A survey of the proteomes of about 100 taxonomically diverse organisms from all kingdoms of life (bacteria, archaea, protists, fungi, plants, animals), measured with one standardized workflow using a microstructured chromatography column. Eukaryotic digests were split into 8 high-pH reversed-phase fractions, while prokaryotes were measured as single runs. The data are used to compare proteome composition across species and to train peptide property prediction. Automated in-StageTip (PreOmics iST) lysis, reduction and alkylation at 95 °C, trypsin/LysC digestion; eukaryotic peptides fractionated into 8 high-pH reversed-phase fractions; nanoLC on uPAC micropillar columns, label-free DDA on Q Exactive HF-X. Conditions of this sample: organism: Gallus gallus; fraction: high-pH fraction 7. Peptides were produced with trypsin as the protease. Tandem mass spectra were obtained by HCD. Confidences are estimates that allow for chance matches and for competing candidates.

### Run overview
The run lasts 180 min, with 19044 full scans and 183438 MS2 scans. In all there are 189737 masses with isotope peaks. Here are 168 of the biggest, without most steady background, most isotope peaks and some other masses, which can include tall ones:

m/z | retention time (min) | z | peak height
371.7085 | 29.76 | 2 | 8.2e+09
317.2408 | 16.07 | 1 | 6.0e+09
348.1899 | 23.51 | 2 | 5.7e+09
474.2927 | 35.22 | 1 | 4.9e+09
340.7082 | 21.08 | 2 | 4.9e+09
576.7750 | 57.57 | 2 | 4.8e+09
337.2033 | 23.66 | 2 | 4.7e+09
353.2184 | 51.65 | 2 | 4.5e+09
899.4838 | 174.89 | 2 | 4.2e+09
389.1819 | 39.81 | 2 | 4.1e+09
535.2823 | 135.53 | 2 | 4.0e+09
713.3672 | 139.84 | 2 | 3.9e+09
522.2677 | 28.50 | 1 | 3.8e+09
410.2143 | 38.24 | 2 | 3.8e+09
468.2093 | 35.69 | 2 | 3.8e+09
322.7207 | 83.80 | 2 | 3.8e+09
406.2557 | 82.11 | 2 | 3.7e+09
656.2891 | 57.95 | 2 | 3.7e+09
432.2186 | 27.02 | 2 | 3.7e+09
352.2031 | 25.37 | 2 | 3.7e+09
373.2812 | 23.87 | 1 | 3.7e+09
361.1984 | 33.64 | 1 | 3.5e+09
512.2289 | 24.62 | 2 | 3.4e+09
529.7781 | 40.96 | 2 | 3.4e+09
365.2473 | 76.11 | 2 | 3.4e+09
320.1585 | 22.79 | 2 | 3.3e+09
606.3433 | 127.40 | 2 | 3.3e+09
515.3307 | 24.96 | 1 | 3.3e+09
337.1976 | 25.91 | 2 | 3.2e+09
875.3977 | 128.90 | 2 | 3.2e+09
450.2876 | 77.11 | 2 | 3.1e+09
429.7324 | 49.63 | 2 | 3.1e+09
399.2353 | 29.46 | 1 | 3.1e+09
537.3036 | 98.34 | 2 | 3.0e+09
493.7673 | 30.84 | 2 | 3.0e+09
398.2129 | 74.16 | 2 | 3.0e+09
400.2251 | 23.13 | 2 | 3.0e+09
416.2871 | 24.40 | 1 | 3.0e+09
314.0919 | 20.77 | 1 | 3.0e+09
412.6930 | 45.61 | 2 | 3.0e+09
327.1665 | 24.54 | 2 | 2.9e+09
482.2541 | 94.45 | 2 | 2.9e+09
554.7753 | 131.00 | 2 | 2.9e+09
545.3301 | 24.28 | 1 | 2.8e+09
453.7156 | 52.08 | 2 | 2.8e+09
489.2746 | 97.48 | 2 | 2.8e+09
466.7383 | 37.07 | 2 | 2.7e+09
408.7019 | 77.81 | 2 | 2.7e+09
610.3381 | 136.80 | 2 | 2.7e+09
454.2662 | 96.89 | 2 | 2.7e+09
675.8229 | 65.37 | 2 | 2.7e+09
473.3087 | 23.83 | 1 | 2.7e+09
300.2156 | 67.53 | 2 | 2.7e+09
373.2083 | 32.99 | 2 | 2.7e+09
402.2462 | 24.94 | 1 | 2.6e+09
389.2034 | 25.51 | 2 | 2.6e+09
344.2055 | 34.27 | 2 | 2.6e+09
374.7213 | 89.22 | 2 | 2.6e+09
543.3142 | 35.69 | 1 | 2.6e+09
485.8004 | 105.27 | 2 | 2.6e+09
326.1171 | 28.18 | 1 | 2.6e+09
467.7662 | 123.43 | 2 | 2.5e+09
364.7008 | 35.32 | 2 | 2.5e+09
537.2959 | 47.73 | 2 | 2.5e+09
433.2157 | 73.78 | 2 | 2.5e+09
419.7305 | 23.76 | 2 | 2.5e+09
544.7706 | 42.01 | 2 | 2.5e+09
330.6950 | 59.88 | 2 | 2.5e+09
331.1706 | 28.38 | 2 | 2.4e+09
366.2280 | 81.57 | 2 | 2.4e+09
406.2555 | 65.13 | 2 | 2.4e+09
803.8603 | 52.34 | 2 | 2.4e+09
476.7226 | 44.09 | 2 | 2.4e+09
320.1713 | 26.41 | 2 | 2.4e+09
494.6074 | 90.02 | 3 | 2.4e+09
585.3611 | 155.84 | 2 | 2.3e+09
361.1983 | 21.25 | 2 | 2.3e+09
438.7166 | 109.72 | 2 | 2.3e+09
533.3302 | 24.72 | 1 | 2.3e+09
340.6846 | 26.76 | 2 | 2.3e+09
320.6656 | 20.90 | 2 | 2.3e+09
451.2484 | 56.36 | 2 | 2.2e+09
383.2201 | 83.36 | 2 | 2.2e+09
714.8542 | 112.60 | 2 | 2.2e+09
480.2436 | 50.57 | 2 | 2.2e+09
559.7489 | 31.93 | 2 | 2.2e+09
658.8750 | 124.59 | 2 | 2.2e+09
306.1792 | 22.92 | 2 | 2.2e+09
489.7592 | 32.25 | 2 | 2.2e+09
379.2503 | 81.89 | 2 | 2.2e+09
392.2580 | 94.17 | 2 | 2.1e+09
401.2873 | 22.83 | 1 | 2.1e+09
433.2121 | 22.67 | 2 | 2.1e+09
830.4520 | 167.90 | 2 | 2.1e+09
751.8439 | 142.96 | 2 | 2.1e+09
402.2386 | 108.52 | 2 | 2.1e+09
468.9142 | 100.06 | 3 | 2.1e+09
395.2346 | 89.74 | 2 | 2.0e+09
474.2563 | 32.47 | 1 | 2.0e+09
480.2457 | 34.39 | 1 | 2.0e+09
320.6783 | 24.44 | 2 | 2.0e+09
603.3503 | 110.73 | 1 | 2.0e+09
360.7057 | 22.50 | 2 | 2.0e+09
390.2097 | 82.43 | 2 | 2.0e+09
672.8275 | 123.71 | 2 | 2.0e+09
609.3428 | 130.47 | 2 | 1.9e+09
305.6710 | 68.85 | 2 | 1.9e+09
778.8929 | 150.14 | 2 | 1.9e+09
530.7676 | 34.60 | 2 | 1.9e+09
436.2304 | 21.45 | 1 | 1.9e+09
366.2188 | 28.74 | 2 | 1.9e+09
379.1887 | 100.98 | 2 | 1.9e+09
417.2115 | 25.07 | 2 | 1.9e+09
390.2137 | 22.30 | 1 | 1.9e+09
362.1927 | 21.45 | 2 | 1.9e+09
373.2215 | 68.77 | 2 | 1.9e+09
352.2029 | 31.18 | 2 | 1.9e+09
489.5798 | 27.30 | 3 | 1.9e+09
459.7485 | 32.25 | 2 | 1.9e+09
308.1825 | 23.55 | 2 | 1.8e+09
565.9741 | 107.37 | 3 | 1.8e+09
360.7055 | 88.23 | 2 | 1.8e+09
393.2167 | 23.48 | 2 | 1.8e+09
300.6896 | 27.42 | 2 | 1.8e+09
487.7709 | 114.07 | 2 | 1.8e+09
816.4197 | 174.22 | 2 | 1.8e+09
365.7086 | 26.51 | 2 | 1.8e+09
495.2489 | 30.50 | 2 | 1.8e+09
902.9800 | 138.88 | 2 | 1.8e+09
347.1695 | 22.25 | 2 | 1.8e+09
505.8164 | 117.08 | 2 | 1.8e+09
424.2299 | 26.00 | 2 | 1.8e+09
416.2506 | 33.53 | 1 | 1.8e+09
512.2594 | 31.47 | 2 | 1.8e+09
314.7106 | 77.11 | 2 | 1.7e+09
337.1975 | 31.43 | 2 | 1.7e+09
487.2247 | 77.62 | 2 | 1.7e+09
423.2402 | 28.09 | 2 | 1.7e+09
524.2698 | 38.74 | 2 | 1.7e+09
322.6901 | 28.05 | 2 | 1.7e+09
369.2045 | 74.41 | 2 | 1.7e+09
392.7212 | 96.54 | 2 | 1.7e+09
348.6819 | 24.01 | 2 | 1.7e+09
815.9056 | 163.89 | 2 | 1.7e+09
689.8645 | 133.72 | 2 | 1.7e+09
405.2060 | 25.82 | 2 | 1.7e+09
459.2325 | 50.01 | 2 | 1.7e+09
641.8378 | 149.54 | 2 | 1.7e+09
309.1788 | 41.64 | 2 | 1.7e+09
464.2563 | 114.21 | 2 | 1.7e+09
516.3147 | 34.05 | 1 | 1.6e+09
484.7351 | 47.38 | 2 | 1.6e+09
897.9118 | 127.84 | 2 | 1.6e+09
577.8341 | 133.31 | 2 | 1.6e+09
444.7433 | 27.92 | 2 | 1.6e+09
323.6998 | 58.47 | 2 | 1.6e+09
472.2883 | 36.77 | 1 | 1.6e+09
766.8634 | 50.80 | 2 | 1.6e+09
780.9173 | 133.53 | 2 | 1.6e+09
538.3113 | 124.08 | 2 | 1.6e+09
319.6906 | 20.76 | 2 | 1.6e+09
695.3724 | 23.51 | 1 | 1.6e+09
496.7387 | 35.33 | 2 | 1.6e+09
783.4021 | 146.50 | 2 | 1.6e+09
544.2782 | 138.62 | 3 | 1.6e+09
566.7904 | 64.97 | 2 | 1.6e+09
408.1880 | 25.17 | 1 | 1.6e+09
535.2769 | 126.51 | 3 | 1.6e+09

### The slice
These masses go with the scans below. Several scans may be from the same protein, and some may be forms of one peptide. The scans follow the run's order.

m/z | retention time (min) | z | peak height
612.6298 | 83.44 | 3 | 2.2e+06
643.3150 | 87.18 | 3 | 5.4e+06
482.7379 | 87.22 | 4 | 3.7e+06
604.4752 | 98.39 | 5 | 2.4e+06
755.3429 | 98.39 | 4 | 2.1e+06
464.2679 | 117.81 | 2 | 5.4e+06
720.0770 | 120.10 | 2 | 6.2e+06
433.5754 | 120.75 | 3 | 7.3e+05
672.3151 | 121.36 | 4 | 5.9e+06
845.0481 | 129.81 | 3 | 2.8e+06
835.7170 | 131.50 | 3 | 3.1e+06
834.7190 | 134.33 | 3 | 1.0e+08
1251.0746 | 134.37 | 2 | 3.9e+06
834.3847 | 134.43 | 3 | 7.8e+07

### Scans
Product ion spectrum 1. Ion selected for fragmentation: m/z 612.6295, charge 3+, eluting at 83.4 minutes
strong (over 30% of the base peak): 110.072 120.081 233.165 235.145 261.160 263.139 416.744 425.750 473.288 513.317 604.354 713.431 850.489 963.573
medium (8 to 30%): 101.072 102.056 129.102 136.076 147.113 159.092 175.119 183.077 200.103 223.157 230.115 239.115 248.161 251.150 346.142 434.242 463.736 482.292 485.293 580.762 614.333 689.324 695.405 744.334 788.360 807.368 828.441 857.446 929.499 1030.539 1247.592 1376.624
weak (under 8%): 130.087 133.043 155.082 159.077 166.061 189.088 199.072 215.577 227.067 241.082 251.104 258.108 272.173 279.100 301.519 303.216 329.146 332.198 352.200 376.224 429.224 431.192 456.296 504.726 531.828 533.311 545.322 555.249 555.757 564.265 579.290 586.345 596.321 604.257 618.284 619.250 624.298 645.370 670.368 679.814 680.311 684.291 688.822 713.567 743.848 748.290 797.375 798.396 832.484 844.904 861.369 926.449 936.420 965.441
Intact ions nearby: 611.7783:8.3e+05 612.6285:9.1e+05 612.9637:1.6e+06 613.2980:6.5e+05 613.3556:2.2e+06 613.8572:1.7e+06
Peak assignments: 101.072 is Q immonium | 102.056 is E immonium | 110.072 is H immonium | 120.081 is F immonium | 129.102 is y_1-H2O | 130.087 is y_1-NH3 | 133.043 is C(cam) immonium | 147.113 is y_1 | 159.092 is W immonium | 233.165 is a_2 | 248.161 is y_2 | 261.160 is b_2 | 329.146 is internal AQE | 332.198 is b_3 | 434.242 is y_3 | 533.311 is y_4 | 624.298 is y_11++ | 670.368 is y_5 | 679.814 is y_12-H2O++ | 680.311 is y_12-NH3++ | 688.822 is y_12++ | 743.848 is y_13-H2O++ | 744.334 is y_13-NH3++ | 788.360 is y_14++ | 828.441 is y_7 | 844.904 is y_15++ | 929.499 is y_8 | 1030.539 is y_9 | 1247.592 is y_11 | 1376.624 is y_12
Rank 1: FLAQEGC(+57.02)TTGTHVWTK (very strong, 99%)
From: Cysteine and histidine-rich domain-containing protein 1 (CHORDC1, Q5ZML4)

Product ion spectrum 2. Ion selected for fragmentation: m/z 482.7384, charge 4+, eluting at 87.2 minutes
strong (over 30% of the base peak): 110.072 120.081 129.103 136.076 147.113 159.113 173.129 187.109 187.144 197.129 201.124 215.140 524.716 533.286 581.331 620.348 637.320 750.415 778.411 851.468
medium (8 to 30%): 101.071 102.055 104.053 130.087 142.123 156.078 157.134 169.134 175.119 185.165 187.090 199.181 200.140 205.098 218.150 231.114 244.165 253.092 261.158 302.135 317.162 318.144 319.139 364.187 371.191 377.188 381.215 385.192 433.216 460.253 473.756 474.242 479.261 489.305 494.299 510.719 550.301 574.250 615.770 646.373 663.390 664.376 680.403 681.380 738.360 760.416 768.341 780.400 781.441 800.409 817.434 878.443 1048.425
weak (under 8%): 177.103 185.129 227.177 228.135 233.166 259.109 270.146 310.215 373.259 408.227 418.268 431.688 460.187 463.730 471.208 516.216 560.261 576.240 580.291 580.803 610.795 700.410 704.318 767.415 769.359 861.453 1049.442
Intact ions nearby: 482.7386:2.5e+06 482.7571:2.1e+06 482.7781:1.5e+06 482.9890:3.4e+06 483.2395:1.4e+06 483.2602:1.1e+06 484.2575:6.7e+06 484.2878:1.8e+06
Peak assignments: 101.071 is Q immonium | 102.055 is E immonium | 110.072 is H immonium | 129.103 is y_1-H2O | 130.087 is y_1-NH3 | 136.076 is Y immonium | 147.113 is y_1 | 200.140 is y_2-H2O | 201.124 is y_2-NH3 | 218.150 is y_2 | 253.092 is b_2 | 364.187 is y_3-NH3 | 381.215 is y_3 | 431.688 is b_7++ | 494.299 is y_4 | 524.716 is b_9++ | 574.250 is b_10++ | 576.240 is b_4 | 581.331 is y_5 | 615.770 is b_11-H2O++ | 680.403 is y_6 | 781.441 is y_7 | 1048.425 is b_9
Rank 1: HDWHQTGGEVTVSIYAK (very strong, 99%)
From: Cysteine and histidine-rich domain-containing protein 1 (CHORDC1, Q5ZML4)

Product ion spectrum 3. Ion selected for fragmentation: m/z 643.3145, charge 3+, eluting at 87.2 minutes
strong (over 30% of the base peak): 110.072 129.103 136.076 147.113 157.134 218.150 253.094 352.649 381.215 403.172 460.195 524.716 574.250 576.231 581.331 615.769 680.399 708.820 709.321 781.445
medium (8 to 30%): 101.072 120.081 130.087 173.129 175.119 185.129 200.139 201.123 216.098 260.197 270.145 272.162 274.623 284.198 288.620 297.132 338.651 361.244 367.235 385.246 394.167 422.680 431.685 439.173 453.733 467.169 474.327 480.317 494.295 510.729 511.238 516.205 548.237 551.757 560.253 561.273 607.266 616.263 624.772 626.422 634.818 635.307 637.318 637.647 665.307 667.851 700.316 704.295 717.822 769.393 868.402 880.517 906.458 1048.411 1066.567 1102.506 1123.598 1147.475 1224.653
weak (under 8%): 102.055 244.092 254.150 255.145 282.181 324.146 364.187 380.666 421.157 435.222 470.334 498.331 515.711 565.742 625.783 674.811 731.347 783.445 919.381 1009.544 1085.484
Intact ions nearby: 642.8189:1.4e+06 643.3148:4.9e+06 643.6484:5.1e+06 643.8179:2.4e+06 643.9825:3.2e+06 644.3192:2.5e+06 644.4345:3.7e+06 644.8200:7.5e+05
The same neutral mass as scan 2, at another charge and at about the same time. The peaks in common include that scan's b_10++, y_1, y_2, y_3, y_4, y_5, y_6 and y_7.
Peak assignments: 101.072 is Q immonium | 102.055 is E immonium | 110.072 is H immonium | 129.103 is y_1-H2O | 130.087 is y_1-NH3 | 136.076 is Y immonium | 147.113 is y_1 | 200.139 is y_2-H2O | 201.123 is y_2-NH3 | 216.098 is internal TGG | 218.150 is y_2 | 244.092 is internal GGE | 253.094 is b_2 | 288.620 is b_4++ | 324.146 is internal WH | 352.649 is b_5++ | 364.187 is y_3-NH3 | 381.215 is y_3 | 394.167 is b_6-H2O++ | 403.172 is b_6++ | 421.157 is b_3-H2O | 422.680 is b_7-H2O++ | 431.685 is b_7++ | 435.222 is internal SIYA | 439.173 is b_3 | 460.195 is b_8++ | 494.295 is y_4 | 515.711 is b_9-H2O++ | 516.205 is b_9-NH3++ | 524.716 is b_9++ | 548.237 is a_4 | 565.742 is b_10-NH3++ | 574.250 is b_10++ | 576.231 is b_4 | 581.331 is y_5 | 615.769 is b_11-H2O++ | 616.263 is b_11-NH3++ | 624.772 is b_11++ | 637.318 is precursor-H2O+++ | 637.647 is precursor-NH3+++ | 665.307 is b_12-H2O++ | 667.851 is y_13-H2O++ | 680.399 is y_6 | 704.295 is b_5 | 708.820 is b_13-H2O++ | 709.321 is b_13-H2O++ isotope | 717.822 is b_13++ | 781.445 is y_7 | 880.517 is y_8 | 919.381 is b_8 | 1048.411 is b_9 | 1066.567 is y_10 | 1123.598 is y_11 | 1224.653 is y_12
Rank 1: HDWHQTGGEVTVSIYAK (very strong, 99%)
From: Cysteine and histidine-rich domain-containing protein 1 (CHORDC1, Q5ZML4)

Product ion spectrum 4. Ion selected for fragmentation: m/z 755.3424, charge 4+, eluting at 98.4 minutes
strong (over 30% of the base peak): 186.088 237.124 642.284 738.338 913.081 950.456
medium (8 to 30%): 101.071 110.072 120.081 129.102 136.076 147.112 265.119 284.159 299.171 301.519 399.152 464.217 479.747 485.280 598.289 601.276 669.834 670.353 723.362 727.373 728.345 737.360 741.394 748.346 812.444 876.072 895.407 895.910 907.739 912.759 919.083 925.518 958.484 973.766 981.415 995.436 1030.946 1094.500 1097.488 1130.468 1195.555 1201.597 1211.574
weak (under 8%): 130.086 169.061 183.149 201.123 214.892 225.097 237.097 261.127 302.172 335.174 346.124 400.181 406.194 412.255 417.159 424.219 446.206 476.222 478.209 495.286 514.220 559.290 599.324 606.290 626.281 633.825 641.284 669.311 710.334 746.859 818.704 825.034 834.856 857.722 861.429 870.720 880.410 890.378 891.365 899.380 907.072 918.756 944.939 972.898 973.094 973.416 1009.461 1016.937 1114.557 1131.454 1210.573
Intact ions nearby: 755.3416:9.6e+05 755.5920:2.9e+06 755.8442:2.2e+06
Peak assignments: 101.071 is Q immonium | 110.072 is H immonium | 120.081 is F immonium | 129.102 is y_1-H2O | 130.086 is y_1-NH3 | 136.076 is Y immonium | 147.112 is y_1 | 237.124 is a_2 | 261.127 is y_2-NH3 | 265.119 is b_2 | 335.174 is y_3 | 446.206 is y_4-H2O | 464.217 is y_4 | 479.747 is y_8++ | 601.276 is y_5 | 669.834 is y_12++ | 748.346 is y_6 | 861.429 is y_7 | 876.072 is y_23+++ | 895.407 is y_15++ | 895.910 is y_15++ isotope | 918.756 is y_24+++ | 919.083 is y_24+++ isotope | 944.939 is y_16++ | 958.484 is y_8 | 972.898 is b_17-NH3++ | 973.094 is y_25+++ | 981.415 is b_17++ | 1009.461 is y_17++ | 1030.946 is b_18++ | 1114.557 is y_10 | 1130.468 is b_10 | 1201.597 is y_11
Rank 1: TYQGPHSTEEVC(+57.02)QYHSGVPIFHEGMK (very strong, 99%)
From: Cysteine and histidine-rich domain-containing protein 1 (CHORDC1, Q5ZML4)

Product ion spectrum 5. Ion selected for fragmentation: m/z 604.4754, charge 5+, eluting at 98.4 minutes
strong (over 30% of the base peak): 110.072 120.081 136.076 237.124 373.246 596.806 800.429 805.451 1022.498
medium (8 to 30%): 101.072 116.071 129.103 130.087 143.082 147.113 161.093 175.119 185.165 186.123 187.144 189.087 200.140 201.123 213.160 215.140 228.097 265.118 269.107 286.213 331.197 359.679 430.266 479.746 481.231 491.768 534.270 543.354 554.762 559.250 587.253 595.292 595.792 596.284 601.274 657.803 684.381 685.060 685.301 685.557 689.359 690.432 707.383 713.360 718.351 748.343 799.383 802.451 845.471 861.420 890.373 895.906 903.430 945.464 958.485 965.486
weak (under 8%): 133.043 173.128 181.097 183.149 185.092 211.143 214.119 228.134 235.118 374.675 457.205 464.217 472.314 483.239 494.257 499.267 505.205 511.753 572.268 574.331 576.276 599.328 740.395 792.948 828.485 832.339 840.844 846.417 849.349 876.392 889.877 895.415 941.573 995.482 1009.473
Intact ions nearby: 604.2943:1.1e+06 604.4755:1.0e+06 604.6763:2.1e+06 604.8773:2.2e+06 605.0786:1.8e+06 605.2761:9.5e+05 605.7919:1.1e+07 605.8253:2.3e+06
The same neutral mass as scan 4, in a different charge state and at about the same time. Recurring here: scan 4's y_4, y_5, y_6, y_7, y_8, y_8++, y_15++ and y_17++.
Peak assignments: 101.072 is Q immonium | 110.072 is H immonium | 120.081 is F immonium | 129.103 is y_1-H2O | 130.087 is y_1-NH3 | 133.043 is C(cam) immonium | 136.076 is Y immonium | 147.113 is y_1 | 237.124 is a_2 | 265.118 is b_2 | 374.675 is y_6++ | 464.217 is y_4 | 479.746 is y_8++ | 601.274 is y_5 | 748.343 is y_6 | 832.339 is b_14-NH3++ | 840.844 is b_14++ | 861.420 is y_7 | 895.415 is y_15++ | 958.485 is y_8 | 1009.473 is y_17++
Rank 1: TYQGPHSTEEVC(+57.02)QYHSGVPIFHEGMK (strong, 90%)
From: Cysteine and histidine-rich domain-containing protein 1 (CHORDC1, Q5ZML4)

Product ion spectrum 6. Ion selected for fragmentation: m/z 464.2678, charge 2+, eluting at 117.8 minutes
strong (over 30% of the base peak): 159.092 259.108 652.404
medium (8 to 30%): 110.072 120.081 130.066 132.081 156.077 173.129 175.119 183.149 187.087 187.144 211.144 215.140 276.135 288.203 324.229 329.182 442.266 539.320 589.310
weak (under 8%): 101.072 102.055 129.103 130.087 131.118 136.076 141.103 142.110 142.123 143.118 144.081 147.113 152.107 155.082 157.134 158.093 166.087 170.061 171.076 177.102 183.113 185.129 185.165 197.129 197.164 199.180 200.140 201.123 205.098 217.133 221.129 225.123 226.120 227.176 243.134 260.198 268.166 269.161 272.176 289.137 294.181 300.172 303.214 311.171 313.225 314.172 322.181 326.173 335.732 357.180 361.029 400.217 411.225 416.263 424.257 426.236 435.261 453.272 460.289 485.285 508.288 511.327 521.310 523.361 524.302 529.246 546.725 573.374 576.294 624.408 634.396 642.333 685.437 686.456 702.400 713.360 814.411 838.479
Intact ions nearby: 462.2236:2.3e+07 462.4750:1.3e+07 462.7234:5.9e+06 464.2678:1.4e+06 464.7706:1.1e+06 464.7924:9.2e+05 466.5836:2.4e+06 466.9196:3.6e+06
Peak assignments: 102.055 is E immonium | 159.092 is W immonium | 183.113 is b_2-NH3 | 200.140 is b_2 | 276.135 is y_2 | 311.171 is b_3-H2O | 324.229 is internal PLL | 329.182 is b_3 | 411.225 is internal AEPL | 426.236 is b_4 | 453.272 is internal EPLL | 511.327 is a_5 | 521.310 is b_5-H2O | 539.320 is b_5 | 624.408 is a_6 | 634.396 is b_6-H2O | 652.404 is b_6 | 838.479 is b_7
Rank 1: KAEPLLWA (very strong, 99%)
From: Cysteine and histidine-rich domain-containing protein 1 (CHORDC1, Q5ZML4)

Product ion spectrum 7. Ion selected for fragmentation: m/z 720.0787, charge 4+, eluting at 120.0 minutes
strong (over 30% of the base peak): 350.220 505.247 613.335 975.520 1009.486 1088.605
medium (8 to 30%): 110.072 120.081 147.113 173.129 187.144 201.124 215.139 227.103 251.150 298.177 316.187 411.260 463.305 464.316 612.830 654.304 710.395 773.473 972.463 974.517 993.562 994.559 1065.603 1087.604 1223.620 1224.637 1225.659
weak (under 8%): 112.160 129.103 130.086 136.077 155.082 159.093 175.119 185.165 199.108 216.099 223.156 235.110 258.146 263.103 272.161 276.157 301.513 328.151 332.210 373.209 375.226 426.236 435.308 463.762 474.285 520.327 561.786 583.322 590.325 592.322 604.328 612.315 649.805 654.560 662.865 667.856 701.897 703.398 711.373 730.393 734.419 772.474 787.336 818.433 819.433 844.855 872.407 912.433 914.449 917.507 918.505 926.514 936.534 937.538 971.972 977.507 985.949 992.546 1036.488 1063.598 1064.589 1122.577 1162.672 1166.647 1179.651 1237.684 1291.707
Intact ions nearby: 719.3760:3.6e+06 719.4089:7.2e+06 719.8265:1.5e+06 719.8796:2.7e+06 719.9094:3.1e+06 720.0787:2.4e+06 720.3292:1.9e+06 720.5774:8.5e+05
Peak assignments: 110.072 is H immonium | 120.081 is F immonium | 129.103 is y_1-H2O | 130.086 is y_1-NH3 | 136.077 is Y immonium | 147.113 is y_1 | 235.110 is a_2 | 263.103 is b_2 | 463.762 is y_8++ | 583.322 is y_5 | 590.325 is y_11++ | 654.304 is y_23++++ | 654.560 is y_23++++ isotope | 730.393 is y_6 | 787.336 is b_7-H2O | 914.449 is y_16++ | 926.514 is y_8 | 971.972 is y_17++ | 1036.488 is y_18++ | 1064.589 is y_10-H2O | 1179.651 is y_11
Rank 1: FDPETNTEDSC(+57.02)TYHPGVPVFHDALK isolated at M+1 (strong, 90%)
From: Cysteine and histidine-rich domain-containing protein 1 (CHORDC1, Q5ZML4)

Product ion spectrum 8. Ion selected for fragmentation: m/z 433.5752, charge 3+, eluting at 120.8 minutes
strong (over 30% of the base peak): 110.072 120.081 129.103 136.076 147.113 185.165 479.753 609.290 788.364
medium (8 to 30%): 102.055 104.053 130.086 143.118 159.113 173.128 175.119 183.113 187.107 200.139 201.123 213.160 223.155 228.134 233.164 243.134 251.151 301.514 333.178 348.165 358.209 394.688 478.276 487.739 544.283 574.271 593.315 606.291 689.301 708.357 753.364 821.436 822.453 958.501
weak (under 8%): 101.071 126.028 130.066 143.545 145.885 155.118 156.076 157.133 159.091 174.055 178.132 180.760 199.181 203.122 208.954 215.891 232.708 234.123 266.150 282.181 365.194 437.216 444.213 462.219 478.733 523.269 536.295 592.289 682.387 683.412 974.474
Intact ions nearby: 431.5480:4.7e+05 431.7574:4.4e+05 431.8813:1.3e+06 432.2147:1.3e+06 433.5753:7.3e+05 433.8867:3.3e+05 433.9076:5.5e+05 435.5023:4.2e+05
Peak assignments: 102.055 is E immonium | 110.072 is H immonium | 120.081 is F immonium | 129.103 is y_1-H2O | 130.066 is y_2-NH3++ | 130.086 is y_1-NH3 | 147.113 is y_1 | 185.165 is internal IV-CO | 200.139 is a_2 | 213.160 is internal IV | 223.155 is internal IH-CO | 228.134 is b_2 | 251.151 is internal IH | 333.178 is y_3 | 365.194 is internal NIH | 444.213 is y_4-H2O | 462.219 is y_4 | 478.276 is b_4 | 479.753 is y_8++ | 536.295 is y_9++ | 593.315 is y_10++ | 609.290 is y_5 | 708.357 is y_6 | 821.436 is y_7 | 958.501 is y_8
Rank 1: LNIHIVFEGEK (very strong, 99%)
From: Cysteine and histidine-rich domain-containing protein 1 (CHORDC1, Q5ZML4)

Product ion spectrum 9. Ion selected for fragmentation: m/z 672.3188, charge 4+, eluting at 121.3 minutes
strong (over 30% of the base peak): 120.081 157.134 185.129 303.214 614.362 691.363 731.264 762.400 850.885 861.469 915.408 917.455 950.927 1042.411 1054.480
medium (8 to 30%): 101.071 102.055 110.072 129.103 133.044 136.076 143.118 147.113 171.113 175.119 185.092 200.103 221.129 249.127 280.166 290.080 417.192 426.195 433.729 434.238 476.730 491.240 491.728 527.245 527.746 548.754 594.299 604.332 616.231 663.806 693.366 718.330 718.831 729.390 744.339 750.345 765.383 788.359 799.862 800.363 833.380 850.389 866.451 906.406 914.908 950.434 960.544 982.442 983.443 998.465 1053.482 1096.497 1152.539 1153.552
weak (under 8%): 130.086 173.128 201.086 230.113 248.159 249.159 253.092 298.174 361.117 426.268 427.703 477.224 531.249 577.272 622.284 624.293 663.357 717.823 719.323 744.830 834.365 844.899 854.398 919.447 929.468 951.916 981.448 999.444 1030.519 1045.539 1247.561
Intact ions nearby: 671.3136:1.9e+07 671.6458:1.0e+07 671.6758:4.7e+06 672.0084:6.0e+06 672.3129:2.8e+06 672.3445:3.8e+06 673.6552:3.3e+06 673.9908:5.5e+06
Peak assignments: 101.071 is Q immonium | 102.055 is E immonium | 110.072 is H immonium | 120.081 is F immonium | 129.103 is y_1-H2O | 130.086 is y_1-NH3 | 133.044 is C(cam) immonium | 147.113 is y_1 | 248.159 is y_2 | 417.192 is b_7-H2O++ | 426.195 is b_7++ | 434.238 is y_3 | 624.293 is y_11++ | 744.339 is y_13-NH3++ | 750.345 is b_6 | 788.359 is y_14++ | 833.380 is b_7-H2O | 834.365 is b_7-NH3 | 844.899 is y_15++ | 929.468 is y_8 | 981.448 is b_8-NH3 | 998.465 is b_8 | 1030.519 is y_9 | 1247.561 is y_11
Rank 1: K(+57.02)TSDFNTFLAQEGC(+57.02)TTGTHVWTK (very weak, 30%); alternatively (+57.02)-KTSDFNTFLAQEGC(+57.02)TTGTHVWTK (very weak, 5%)
These differ only in where the modification sits.
From: Cysteine and histidine-rich domain-containing protein 1 (CHORDC1, Q5ZML4), if the peptide is right

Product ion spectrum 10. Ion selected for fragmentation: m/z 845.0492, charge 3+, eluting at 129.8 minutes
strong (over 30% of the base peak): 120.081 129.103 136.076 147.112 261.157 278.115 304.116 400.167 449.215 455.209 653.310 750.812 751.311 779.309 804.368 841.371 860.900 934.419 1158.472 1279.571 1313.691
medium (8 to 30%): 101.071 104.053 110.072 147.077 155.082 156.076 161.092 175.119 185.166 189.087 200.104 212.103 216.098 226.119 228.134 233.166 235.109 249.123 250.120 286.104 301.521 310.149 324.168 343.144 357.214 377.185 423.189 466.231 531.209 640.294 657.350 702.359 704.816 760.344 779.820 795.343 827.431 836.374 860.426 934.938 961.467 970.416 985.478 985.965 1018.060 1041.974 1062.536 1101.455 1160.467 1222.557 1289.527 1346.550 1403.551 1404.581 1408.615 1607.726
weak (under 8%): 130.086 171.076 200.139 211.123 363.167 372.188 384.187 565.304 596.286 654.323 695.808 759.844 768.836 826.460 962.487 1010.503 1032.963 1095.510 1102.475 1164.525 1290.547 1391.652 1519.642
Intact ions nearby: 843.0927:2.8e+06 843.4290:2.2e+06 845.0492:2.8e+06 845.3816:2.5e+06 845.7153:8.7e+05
Peak assignments: 101.071 is Q immonium | 110.072 is H immonium | 120.081 is F immonium | 129.103 is y_1-H2O | 130.086 is y_1-NH3 | 147.112 is y_1 | 161.092 is a_2 | 171.076 is b_2-H2O | 189.087 is b_2 | 286.104 is b_3-H2O | 304.116 is b_3 | 363.167 is internal FNT | 466.231 is y_3 | 565.304 is y_4 | 640.294 is y_11++ | 695.808 is y_12-H2O++ | 702.359 is y_5 | 704.816 is y_12++ | 759.844 is y_13-H2O++ | 768.836 is y_13++ | 795.343 is b_7-H2O | 804.368 is y_14++ | 860.426 is y_7 | 860.900 is y_15++ | 934.419 is y_16++ | 961.467 is y_8 | 1032.963 is y_18-H2O++ | 1041.974 is y_18++ | 1062.536 is y_9 | 1164.525 is y_20-NH3++ | 1222.557 is y_10 | 1279.571 is y_11 | 1408.615 is y_12 | 1519.642 is y_13-NH3 | 1607.726 is y_14
Rank 1: TSDFNTFLAQEGC(+57.02)TTGTHVW(+31.99)TK (strong, 90%)
From: Cysteine and histidine-rich domain-containing protein 1 (CHORDC1, Q5ZML4)

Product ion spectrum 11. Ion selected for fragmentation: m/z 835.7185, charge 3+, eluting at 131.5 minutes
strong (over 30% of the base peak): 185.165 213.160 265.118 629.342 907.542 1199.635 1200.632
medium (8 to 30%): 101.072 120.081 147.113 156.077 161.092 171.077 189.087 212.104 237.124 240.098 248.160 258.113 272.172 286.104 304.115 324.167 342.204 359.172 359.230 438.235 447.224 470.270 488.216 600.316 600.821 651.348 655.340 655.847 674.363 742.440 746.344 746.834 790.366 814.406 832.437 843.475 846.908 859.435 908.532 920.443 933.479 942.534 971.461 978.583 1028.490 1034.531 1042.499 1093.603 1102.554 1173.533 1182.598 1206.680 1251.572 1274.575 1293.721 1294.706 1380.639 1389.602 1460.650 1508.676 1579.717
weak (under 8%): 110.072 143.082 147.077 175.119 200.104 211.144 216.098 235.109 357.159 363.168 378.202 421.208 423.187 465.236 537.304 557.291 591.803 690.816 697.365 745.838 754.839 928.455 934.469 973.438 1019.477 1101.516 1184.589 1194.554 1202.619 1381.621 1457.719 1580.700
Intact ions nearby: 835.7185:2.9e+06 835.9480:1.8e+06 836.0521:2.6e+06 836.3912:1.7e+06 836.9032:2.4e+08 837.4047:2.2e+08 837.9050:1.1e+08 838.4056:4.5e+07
Against scan 10, the neutral mass is about 27.99 Da lighter. The peaks in common include scan 10's b_2, b_3 and y_1. Moved by the same mass: scan 10's y_3 to 438.235, y_4 to 537.304, y_5 to 674.363, y_7 to 832.437, y_8 to 933.479.
Peak assignments: 101.072 is Q immonium | 110.072 is H immonium | 120.081 is F immonium | 147.113 is y_1 | 161.092 is a_2 | 171.077 is b_2-H2O | 189.087 is b_2 | 248.160 is y_2 | 286.104 is b_3-H2O | 304.115 is b_3 | 363.168 is internal FNT | 421.208 is y_3-NH3 | 438.235 is y_3 | 537.304 is y_4 | 674.363 is y_5 | 690.816 is y_12++ | 745.838 is y_13-H2O++ | 746.344 is y_13-NH3++ | 754.839 is y_13++ | 790.366 is y_14++ | 814.406 is y_7-H2O | 832.437 is y_7 | 846.908 is y_15++ | 920.443 is y_16++ | 933.479 is y_8 | 1019.477 is y_18-NH3++ | 1034.531 is y_9 | 1101.516 is y_19++ | 1194.554 is y_10 | 1251.572 is y_11 | 1380.639 is y_12 | 1508.676 is y_13 | 1579.717 is y_14
Rank 1: TSDFNTFLAQEGC(+57.02)TTGTHVW(+3.99)TK (strong, 90%)
From: Cysteine and histidine-rich domain-containing protein 1 (CHORDC1, Q5ZML4)

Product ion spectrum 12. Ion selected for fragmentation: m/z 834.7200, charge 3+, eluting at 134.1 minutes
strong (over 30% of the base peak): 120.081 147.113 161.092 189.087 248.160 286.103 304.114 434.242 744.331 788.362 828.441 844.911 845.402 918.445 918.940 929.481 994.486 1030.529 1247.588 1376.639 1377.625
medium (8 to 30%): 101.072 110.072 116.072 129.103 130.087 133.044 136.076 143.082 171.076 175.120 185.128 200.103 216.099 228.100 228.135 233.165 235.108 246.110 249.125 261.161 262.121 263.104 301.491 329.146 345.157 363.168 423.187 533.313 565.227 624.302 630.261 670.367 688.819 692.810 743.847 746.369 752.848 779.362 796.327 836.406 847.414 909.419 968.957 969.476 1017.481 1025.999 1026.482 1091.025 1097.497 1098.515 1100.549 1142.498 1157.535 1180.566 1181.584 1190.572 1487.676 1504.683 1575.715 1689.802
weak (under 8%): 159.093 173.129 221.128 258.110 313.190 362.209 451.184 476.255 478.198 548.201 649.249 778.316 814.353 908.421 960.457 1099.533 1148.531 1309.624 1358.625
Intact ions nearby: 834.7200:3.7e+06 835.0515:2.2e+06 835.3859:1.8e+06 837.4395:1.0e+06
Peak assignments: 101.072 is Q immonium | 110.072 is H immonium | 116.072 is y_2-NH3++ | 120.081 is F immonium | 129.103 is y_1-H2O | 130.087 is y_1-NH3 | 133.044 is C(cam) immonium | 147.113 is y_1 | 159.093 is W immonium | 161.092 is a_2 | 171.076 is b_2-H2O | 185.128 is internal LA | 189.087 is b_2 | 200.103 is internal AQ | 216.099 is internal NT | 221.128 is internal TF-CO | 233.165 is internal FL-CO | 235.108 is internal DF-CO | 248.160 is y_2 | 249.125 is internal TF | 258.110 is internal QE | 261.161 is internal FL | 262.121 is internal FN | 263.104 is internal DF | 286.103 is b_3-H2O | 304.114 is b_3 | 313.190 is internal LAQ | 329.146 is internal AQE | 345.157 is internal FNT-H2O | 362.209 is internal TFL | 363.168 is internal FNT | 423.187 is a_4 | 434.242 is y_3 | 451.184 is b_4 | 476.255 is internal NTFL | 478.198 is internal DFNT | 533.313 is y_4 | 548.201 is b_5-NH3 | 565.227 is b_5 | 624.302 is y_11++ | 649.249 is b_6-NH3 | 670.367 is y_5 | 688.819 is y_12++ | 743.847 is y_13-H2O++ | 744.331 is y_13-NH3++ | 752.848 is y_13++ | 779.362 is y_14-H2O++ | 788.362 is y_14++ | 796.327 is b_7-NH3 | 828.441 is y_7 | 836.406 is y_15-NH3++ | 844.911 is y_15++ | 908.421 is b_8-H2O | 909.419 is y_16-H2O++ | 918.445 is y_16++ | 918.940 is y_16++ isotope | 929.481 is y_8 | 960.457 is y_17-NH3++ | 968.957 is y_17++ | 1017.481 is y_18-NH3++ | 1025.999 is y_18++ | 1030.529 is y_9 | 1091.025 is y_19-NH3++ | 1099.533 is y_19++ | 1148.531 is y_20-NH3++ | 1190.572 is y_10 | 1247.588 is y_11 | 1358.625 is y_12-H2O | 1376.639 is y_12 | 1487.676 is y_13-NH3 | 1504.683 is y_13 | 1575.715 is y_14
Rank 1: TSDFNTFLAQEGC(+57.02)TTGTHVWTK isolated at M+1 (very strong, 98%)
From: Cysteine and histidine-rich domain-containing protein 1 (CHORDC1, Q5ZML4)

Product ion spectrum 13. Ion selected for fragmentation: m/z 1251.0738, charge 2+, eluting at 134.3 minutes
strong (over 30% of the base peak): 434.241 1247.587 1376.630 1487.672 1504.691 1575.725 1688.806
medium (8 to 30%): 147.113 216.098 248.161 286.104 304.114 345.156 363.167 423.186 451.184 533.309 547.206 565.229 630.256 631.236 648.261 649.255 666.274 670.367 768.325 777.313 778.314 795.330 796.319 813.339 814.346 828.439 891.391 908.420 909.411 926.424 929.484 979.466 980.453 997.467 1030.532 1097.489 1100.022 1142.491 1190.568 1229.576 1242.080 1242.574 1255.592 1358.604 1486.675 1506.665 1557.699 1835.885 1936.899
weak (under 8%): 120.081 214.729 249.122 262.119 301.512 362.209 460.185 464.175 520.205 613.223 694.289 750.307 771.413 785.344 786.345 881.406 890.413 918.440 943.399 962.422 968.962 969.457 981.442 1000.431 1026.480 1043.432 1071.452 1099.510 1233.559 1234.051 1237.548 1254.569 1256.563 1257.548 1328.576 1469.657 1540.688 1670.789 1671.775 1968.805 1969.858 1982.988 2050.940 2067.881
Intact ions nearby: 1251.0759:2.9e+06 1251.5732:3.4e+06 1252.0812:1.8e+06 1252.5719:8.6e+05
Relative to scan 11, this peptide measures about 4.00 Da lighter. The peaks in common include scan 11's b_3, y_1 and y_2. Moved by the same mass: scan 11's y_3 to 434.241, y_4 to 533.309, y_5 to 670.367, y_7 to 828.439, y_8 to 929.484.
Peak assignments: 120.081 is F immonium | 147.113 is y_1 | 216.098 is internal NT | 248.161 is y_2 | 249.122 is internal TF | 262.119 is internal FN | 286.104 is b_3-H2O | 304.114 is b_3 | 345.156 is internal FNT-H2O | 362.209 is internal TFL | 363.167 is internal FNT | 423.186 is a_4 | 434.241 is y_3 | 451.184 is b_4 | 464.175 is internal SDFN | 533.309 is y_4 | 547.206 is b_5-H2O | 565.229 is b_5 | 648.261 is b_6-H2O | 649.255 is b_6-NH3 | 666.274 is b_6 | 670.367 is y_5 | 771.413 is y_6 | 785.344 is a_7 | 795.330 is b_7-H2O | 796.319 is b_7-NH3 | 813.339 is b_7 | 828.439 is y_7 | 908.420 is b_8-H2O | 909.411 is b_8-NH3 | 918.440 is y_16++ | 926.424 is b_8 | 929.484 is y_8 | 968.962 is y_17++ | 969.457 is y_17++ isotope | 979.466 is b_9-H2O | 980.453 is b_9-NH3 | 997.467 is b_9 | 1030.532 is y_9 | 1099.510 is y_19++ | 1190.568 is y_10 | 1229.576 is y_11-H2O | 1237.548 is b_11-NH3 | 1242.080 is precursor-H2O++ | 1242.574 is precursor-NH3++ | 1247.587 is y_11 | 1254.569 is b_11 | 1358.604 is y_12-H2O | 1376.630 is y_12 | 1486.675 is y_13-H2O | 1487.672 is y_13-NH3 | 1504.691 is y_13 | 1557.699 is y_14-H2O | 1575.725 is y_14 | 1670.789 is y_15-H2O | 1671.775 is y_15-NH3 | 1688.806 is y_15 | 1835.885 is y_16 | 1936.899 is y_17 | 2050.940 is y_18 | 2067.881 is b_19
Rank 1: TSDFNTFLAQEGC(+57.02)TTGTHVWTK (very strong, 99%)
From: Cysteine and histidine-rich domain-containing protein 1 (CHORDC1, Q5ZML4)

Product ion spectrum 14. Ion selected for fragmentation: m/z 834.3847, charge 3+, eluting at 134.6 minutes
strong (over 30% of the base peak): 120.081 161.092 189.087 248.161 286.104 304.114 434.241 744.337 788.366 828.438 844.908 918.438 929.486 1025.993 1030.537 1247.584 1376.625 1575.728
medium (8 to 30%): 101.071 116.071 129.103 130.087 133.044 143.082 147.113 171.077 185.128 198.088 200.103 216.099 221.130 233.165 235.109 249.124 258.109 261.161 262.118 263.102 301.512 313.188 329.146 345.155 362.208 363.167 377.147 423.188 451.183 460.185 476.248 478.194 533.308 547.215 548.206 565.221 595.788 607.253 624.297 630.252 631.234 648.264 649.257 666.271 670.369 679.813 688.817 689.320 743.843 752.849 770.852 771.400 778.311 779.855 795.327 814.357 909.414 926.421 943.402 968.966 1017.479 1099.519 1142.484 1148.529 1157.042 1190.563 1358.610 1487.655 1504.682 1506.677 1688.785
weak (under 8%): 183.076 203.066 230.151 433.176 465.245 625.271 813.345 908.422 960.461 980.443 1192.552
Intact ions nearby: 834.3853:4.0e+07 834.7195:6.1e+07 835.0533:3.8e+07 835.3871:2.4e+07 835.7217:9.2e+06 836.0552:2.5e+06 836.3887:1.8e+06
Same neutral mass as scan 13, at another charge and at about the same time. Shared peaks include scan 13's y_10, y_11, y_12, y_13, y_14, y_16++, y_17++ and y_19++.
Peak assignments: 101.071 is Q immonium | 116.071 is y_2-NH3++ | 120.081 is F immonium | 129.103 is y_1-H2O | 130.087 is y_1-NH3 | 133.044 is C(cam) immonium | 147.113 is y_1 | 161.092 is a_2 | 171.077 is b_2-H2O | 185.128 is internal LA | 189.087 is b_2 | 198.088 is internal NT-H2O | 200.103 is internal AQ | 203.066 is internal SD | 216.099 is internal NT | 221.130 is internal TF-CO | 230.151 is y_2-H2O | 233.165 is internal FL-CO | 235.109 is internal DF-CO | 248.161 is y_2 | 249.124 is internal TF | 258.109 is internal QE | 261.161 is internal FL | 262.118 is internal FN | 263.102 is internal DF | 286.104 is b_3-H2O | 304.114 is b_3 | 313.188 is internal LAQ | 329.146 is internal AQE | 345.155 is internal FNT-H2O | 362.208 is internal TFL | 363.167 is internal FNT | 377.147 is internal DFN | 423.188 is a_4 | 433.176 is b_4-H2O | 434.241 is y_3 | 451.183 is b_4 | 465.245 is y_8++ | 476.248 is internal NTFL | 478.194 is internal DFNT | 533.308 is y_4 | 547.215 is b_5-H2O | 548.206 is b_5-NH3 | 565.221 is b_5 | 595.788 is y_10++ | 624.297 is y_11++ | 648.264 is b_6-H2O | 666.271 is b_6 | 670.369 is y_5 | 679.813 is y_12-H2O++ | 688.817 is y_12++ | 689.320 is y_12++ isotope | 743.843 is y_13-H2O++ | 744.337 is y_13-NH3++ | 752.849 is y_13++ | 779.855 is y_14-NH3++ | 788.366 is y_14++ | 795.327 is b_7-H2O | 813.345 is b_7 | 828.438 is y_7 | 844.908 is y_15++ | 908.422 is b_8-H2O | 918.438 is y_16++ | 926.421 is b_8 | 929.486 is y_8 | 960.461 is y_17-NH3++ | 968.966 is y_17++ | 980.443 is b_9-NH3 | 1017.479 is y_18-NH3++ | 1025.993 is y_18++ | 1030.537 is y_9 | 1099.519 is y_19++ | 1148.529 is y_20-NH3++ | 1157.042 is y_20++ | 1190.563 is y_10 | 1247.584 is y_11 | 1358.610 is y_12-H2O | 1376.625 is y_12 | 1487.655 is y_13-NH3 | 1504.682 is y_13 | 1575.728 is y_14
Rank 1: TSDFNTFLAQEGC(+57.02)TTGTHVWTK (very strong, 99%)
From: Cysteine and histidine-rich domain-containing protein 1 (CHORDC1, Q5ZML4)

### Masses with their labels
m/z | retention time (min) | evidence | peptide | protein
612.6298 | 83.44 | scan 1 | FLAQEGC(+57.02)TTGTHVWTK | CHORDC1
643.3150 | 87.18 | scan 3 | HDWHQTGGEVTVSIYAK | CHORDC1
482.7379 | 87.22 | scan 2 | HDWHQTGGEVTVSIYAK | CHORDC1
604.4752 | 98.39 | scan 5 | TYQGPHSTEEVC(+57.02)QYHSGVPIFHEGMK | CHORDC1
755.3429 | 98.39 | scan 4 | TYQGPHSTEEVC(+57.02)QYHSGVPIFHEGMK | CHORDC1
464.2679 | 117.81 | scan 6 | KAEPLLWA | CHORDC1
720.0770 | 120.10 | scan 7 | FDPETNTEDSC(+57.02)TYHPGVPVFHDALK isolated at M+1 | CHORDC1
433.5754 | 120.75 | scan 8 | LNIHIVFEGEK | CHORDC1
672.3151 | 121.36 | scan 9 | K(+57.02)TSDFNTFLAQEGC(+57.02)TTGTHVWTK (only a guess) | CHORDC1, if the peptide is right
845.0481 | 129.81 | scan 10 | TSDFNTFLAQEGC(+57.02)TTGTHVW(+31.99)TK | CHORDC1
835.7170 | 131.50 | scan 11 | TSDFNTFLAQEGC(+57.02)TTGTHVW(+3.99)TK | CHORDC1
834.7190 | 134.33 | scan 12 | TSDFNTFLAQEGC(+57.02)TTGTHVWTK isolated at M+1 | CHORDC1
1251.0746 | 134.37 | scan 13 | TSDFNTFLAQEGC(+57.02)TTGTHVWTK | CHORDC1
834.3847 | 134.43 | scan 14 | TSDFNTFLAQEGC(+57.02)TTGTHVWTK | CHORDC1

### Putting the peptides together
- Scans 1, 2, 3, 4, 5, 6, 7, 8, 10, 11, 12, 13 and 14: 7 peptides of Cysteine and histidine-rich domain-containing protein 1 (CHORDC1, Q5ZML4). These scans cover residues 14-38, 165-190, 199-220, 232-248, 264-274 and 306-313 of its 331 residues. Scan 9 may belong here too.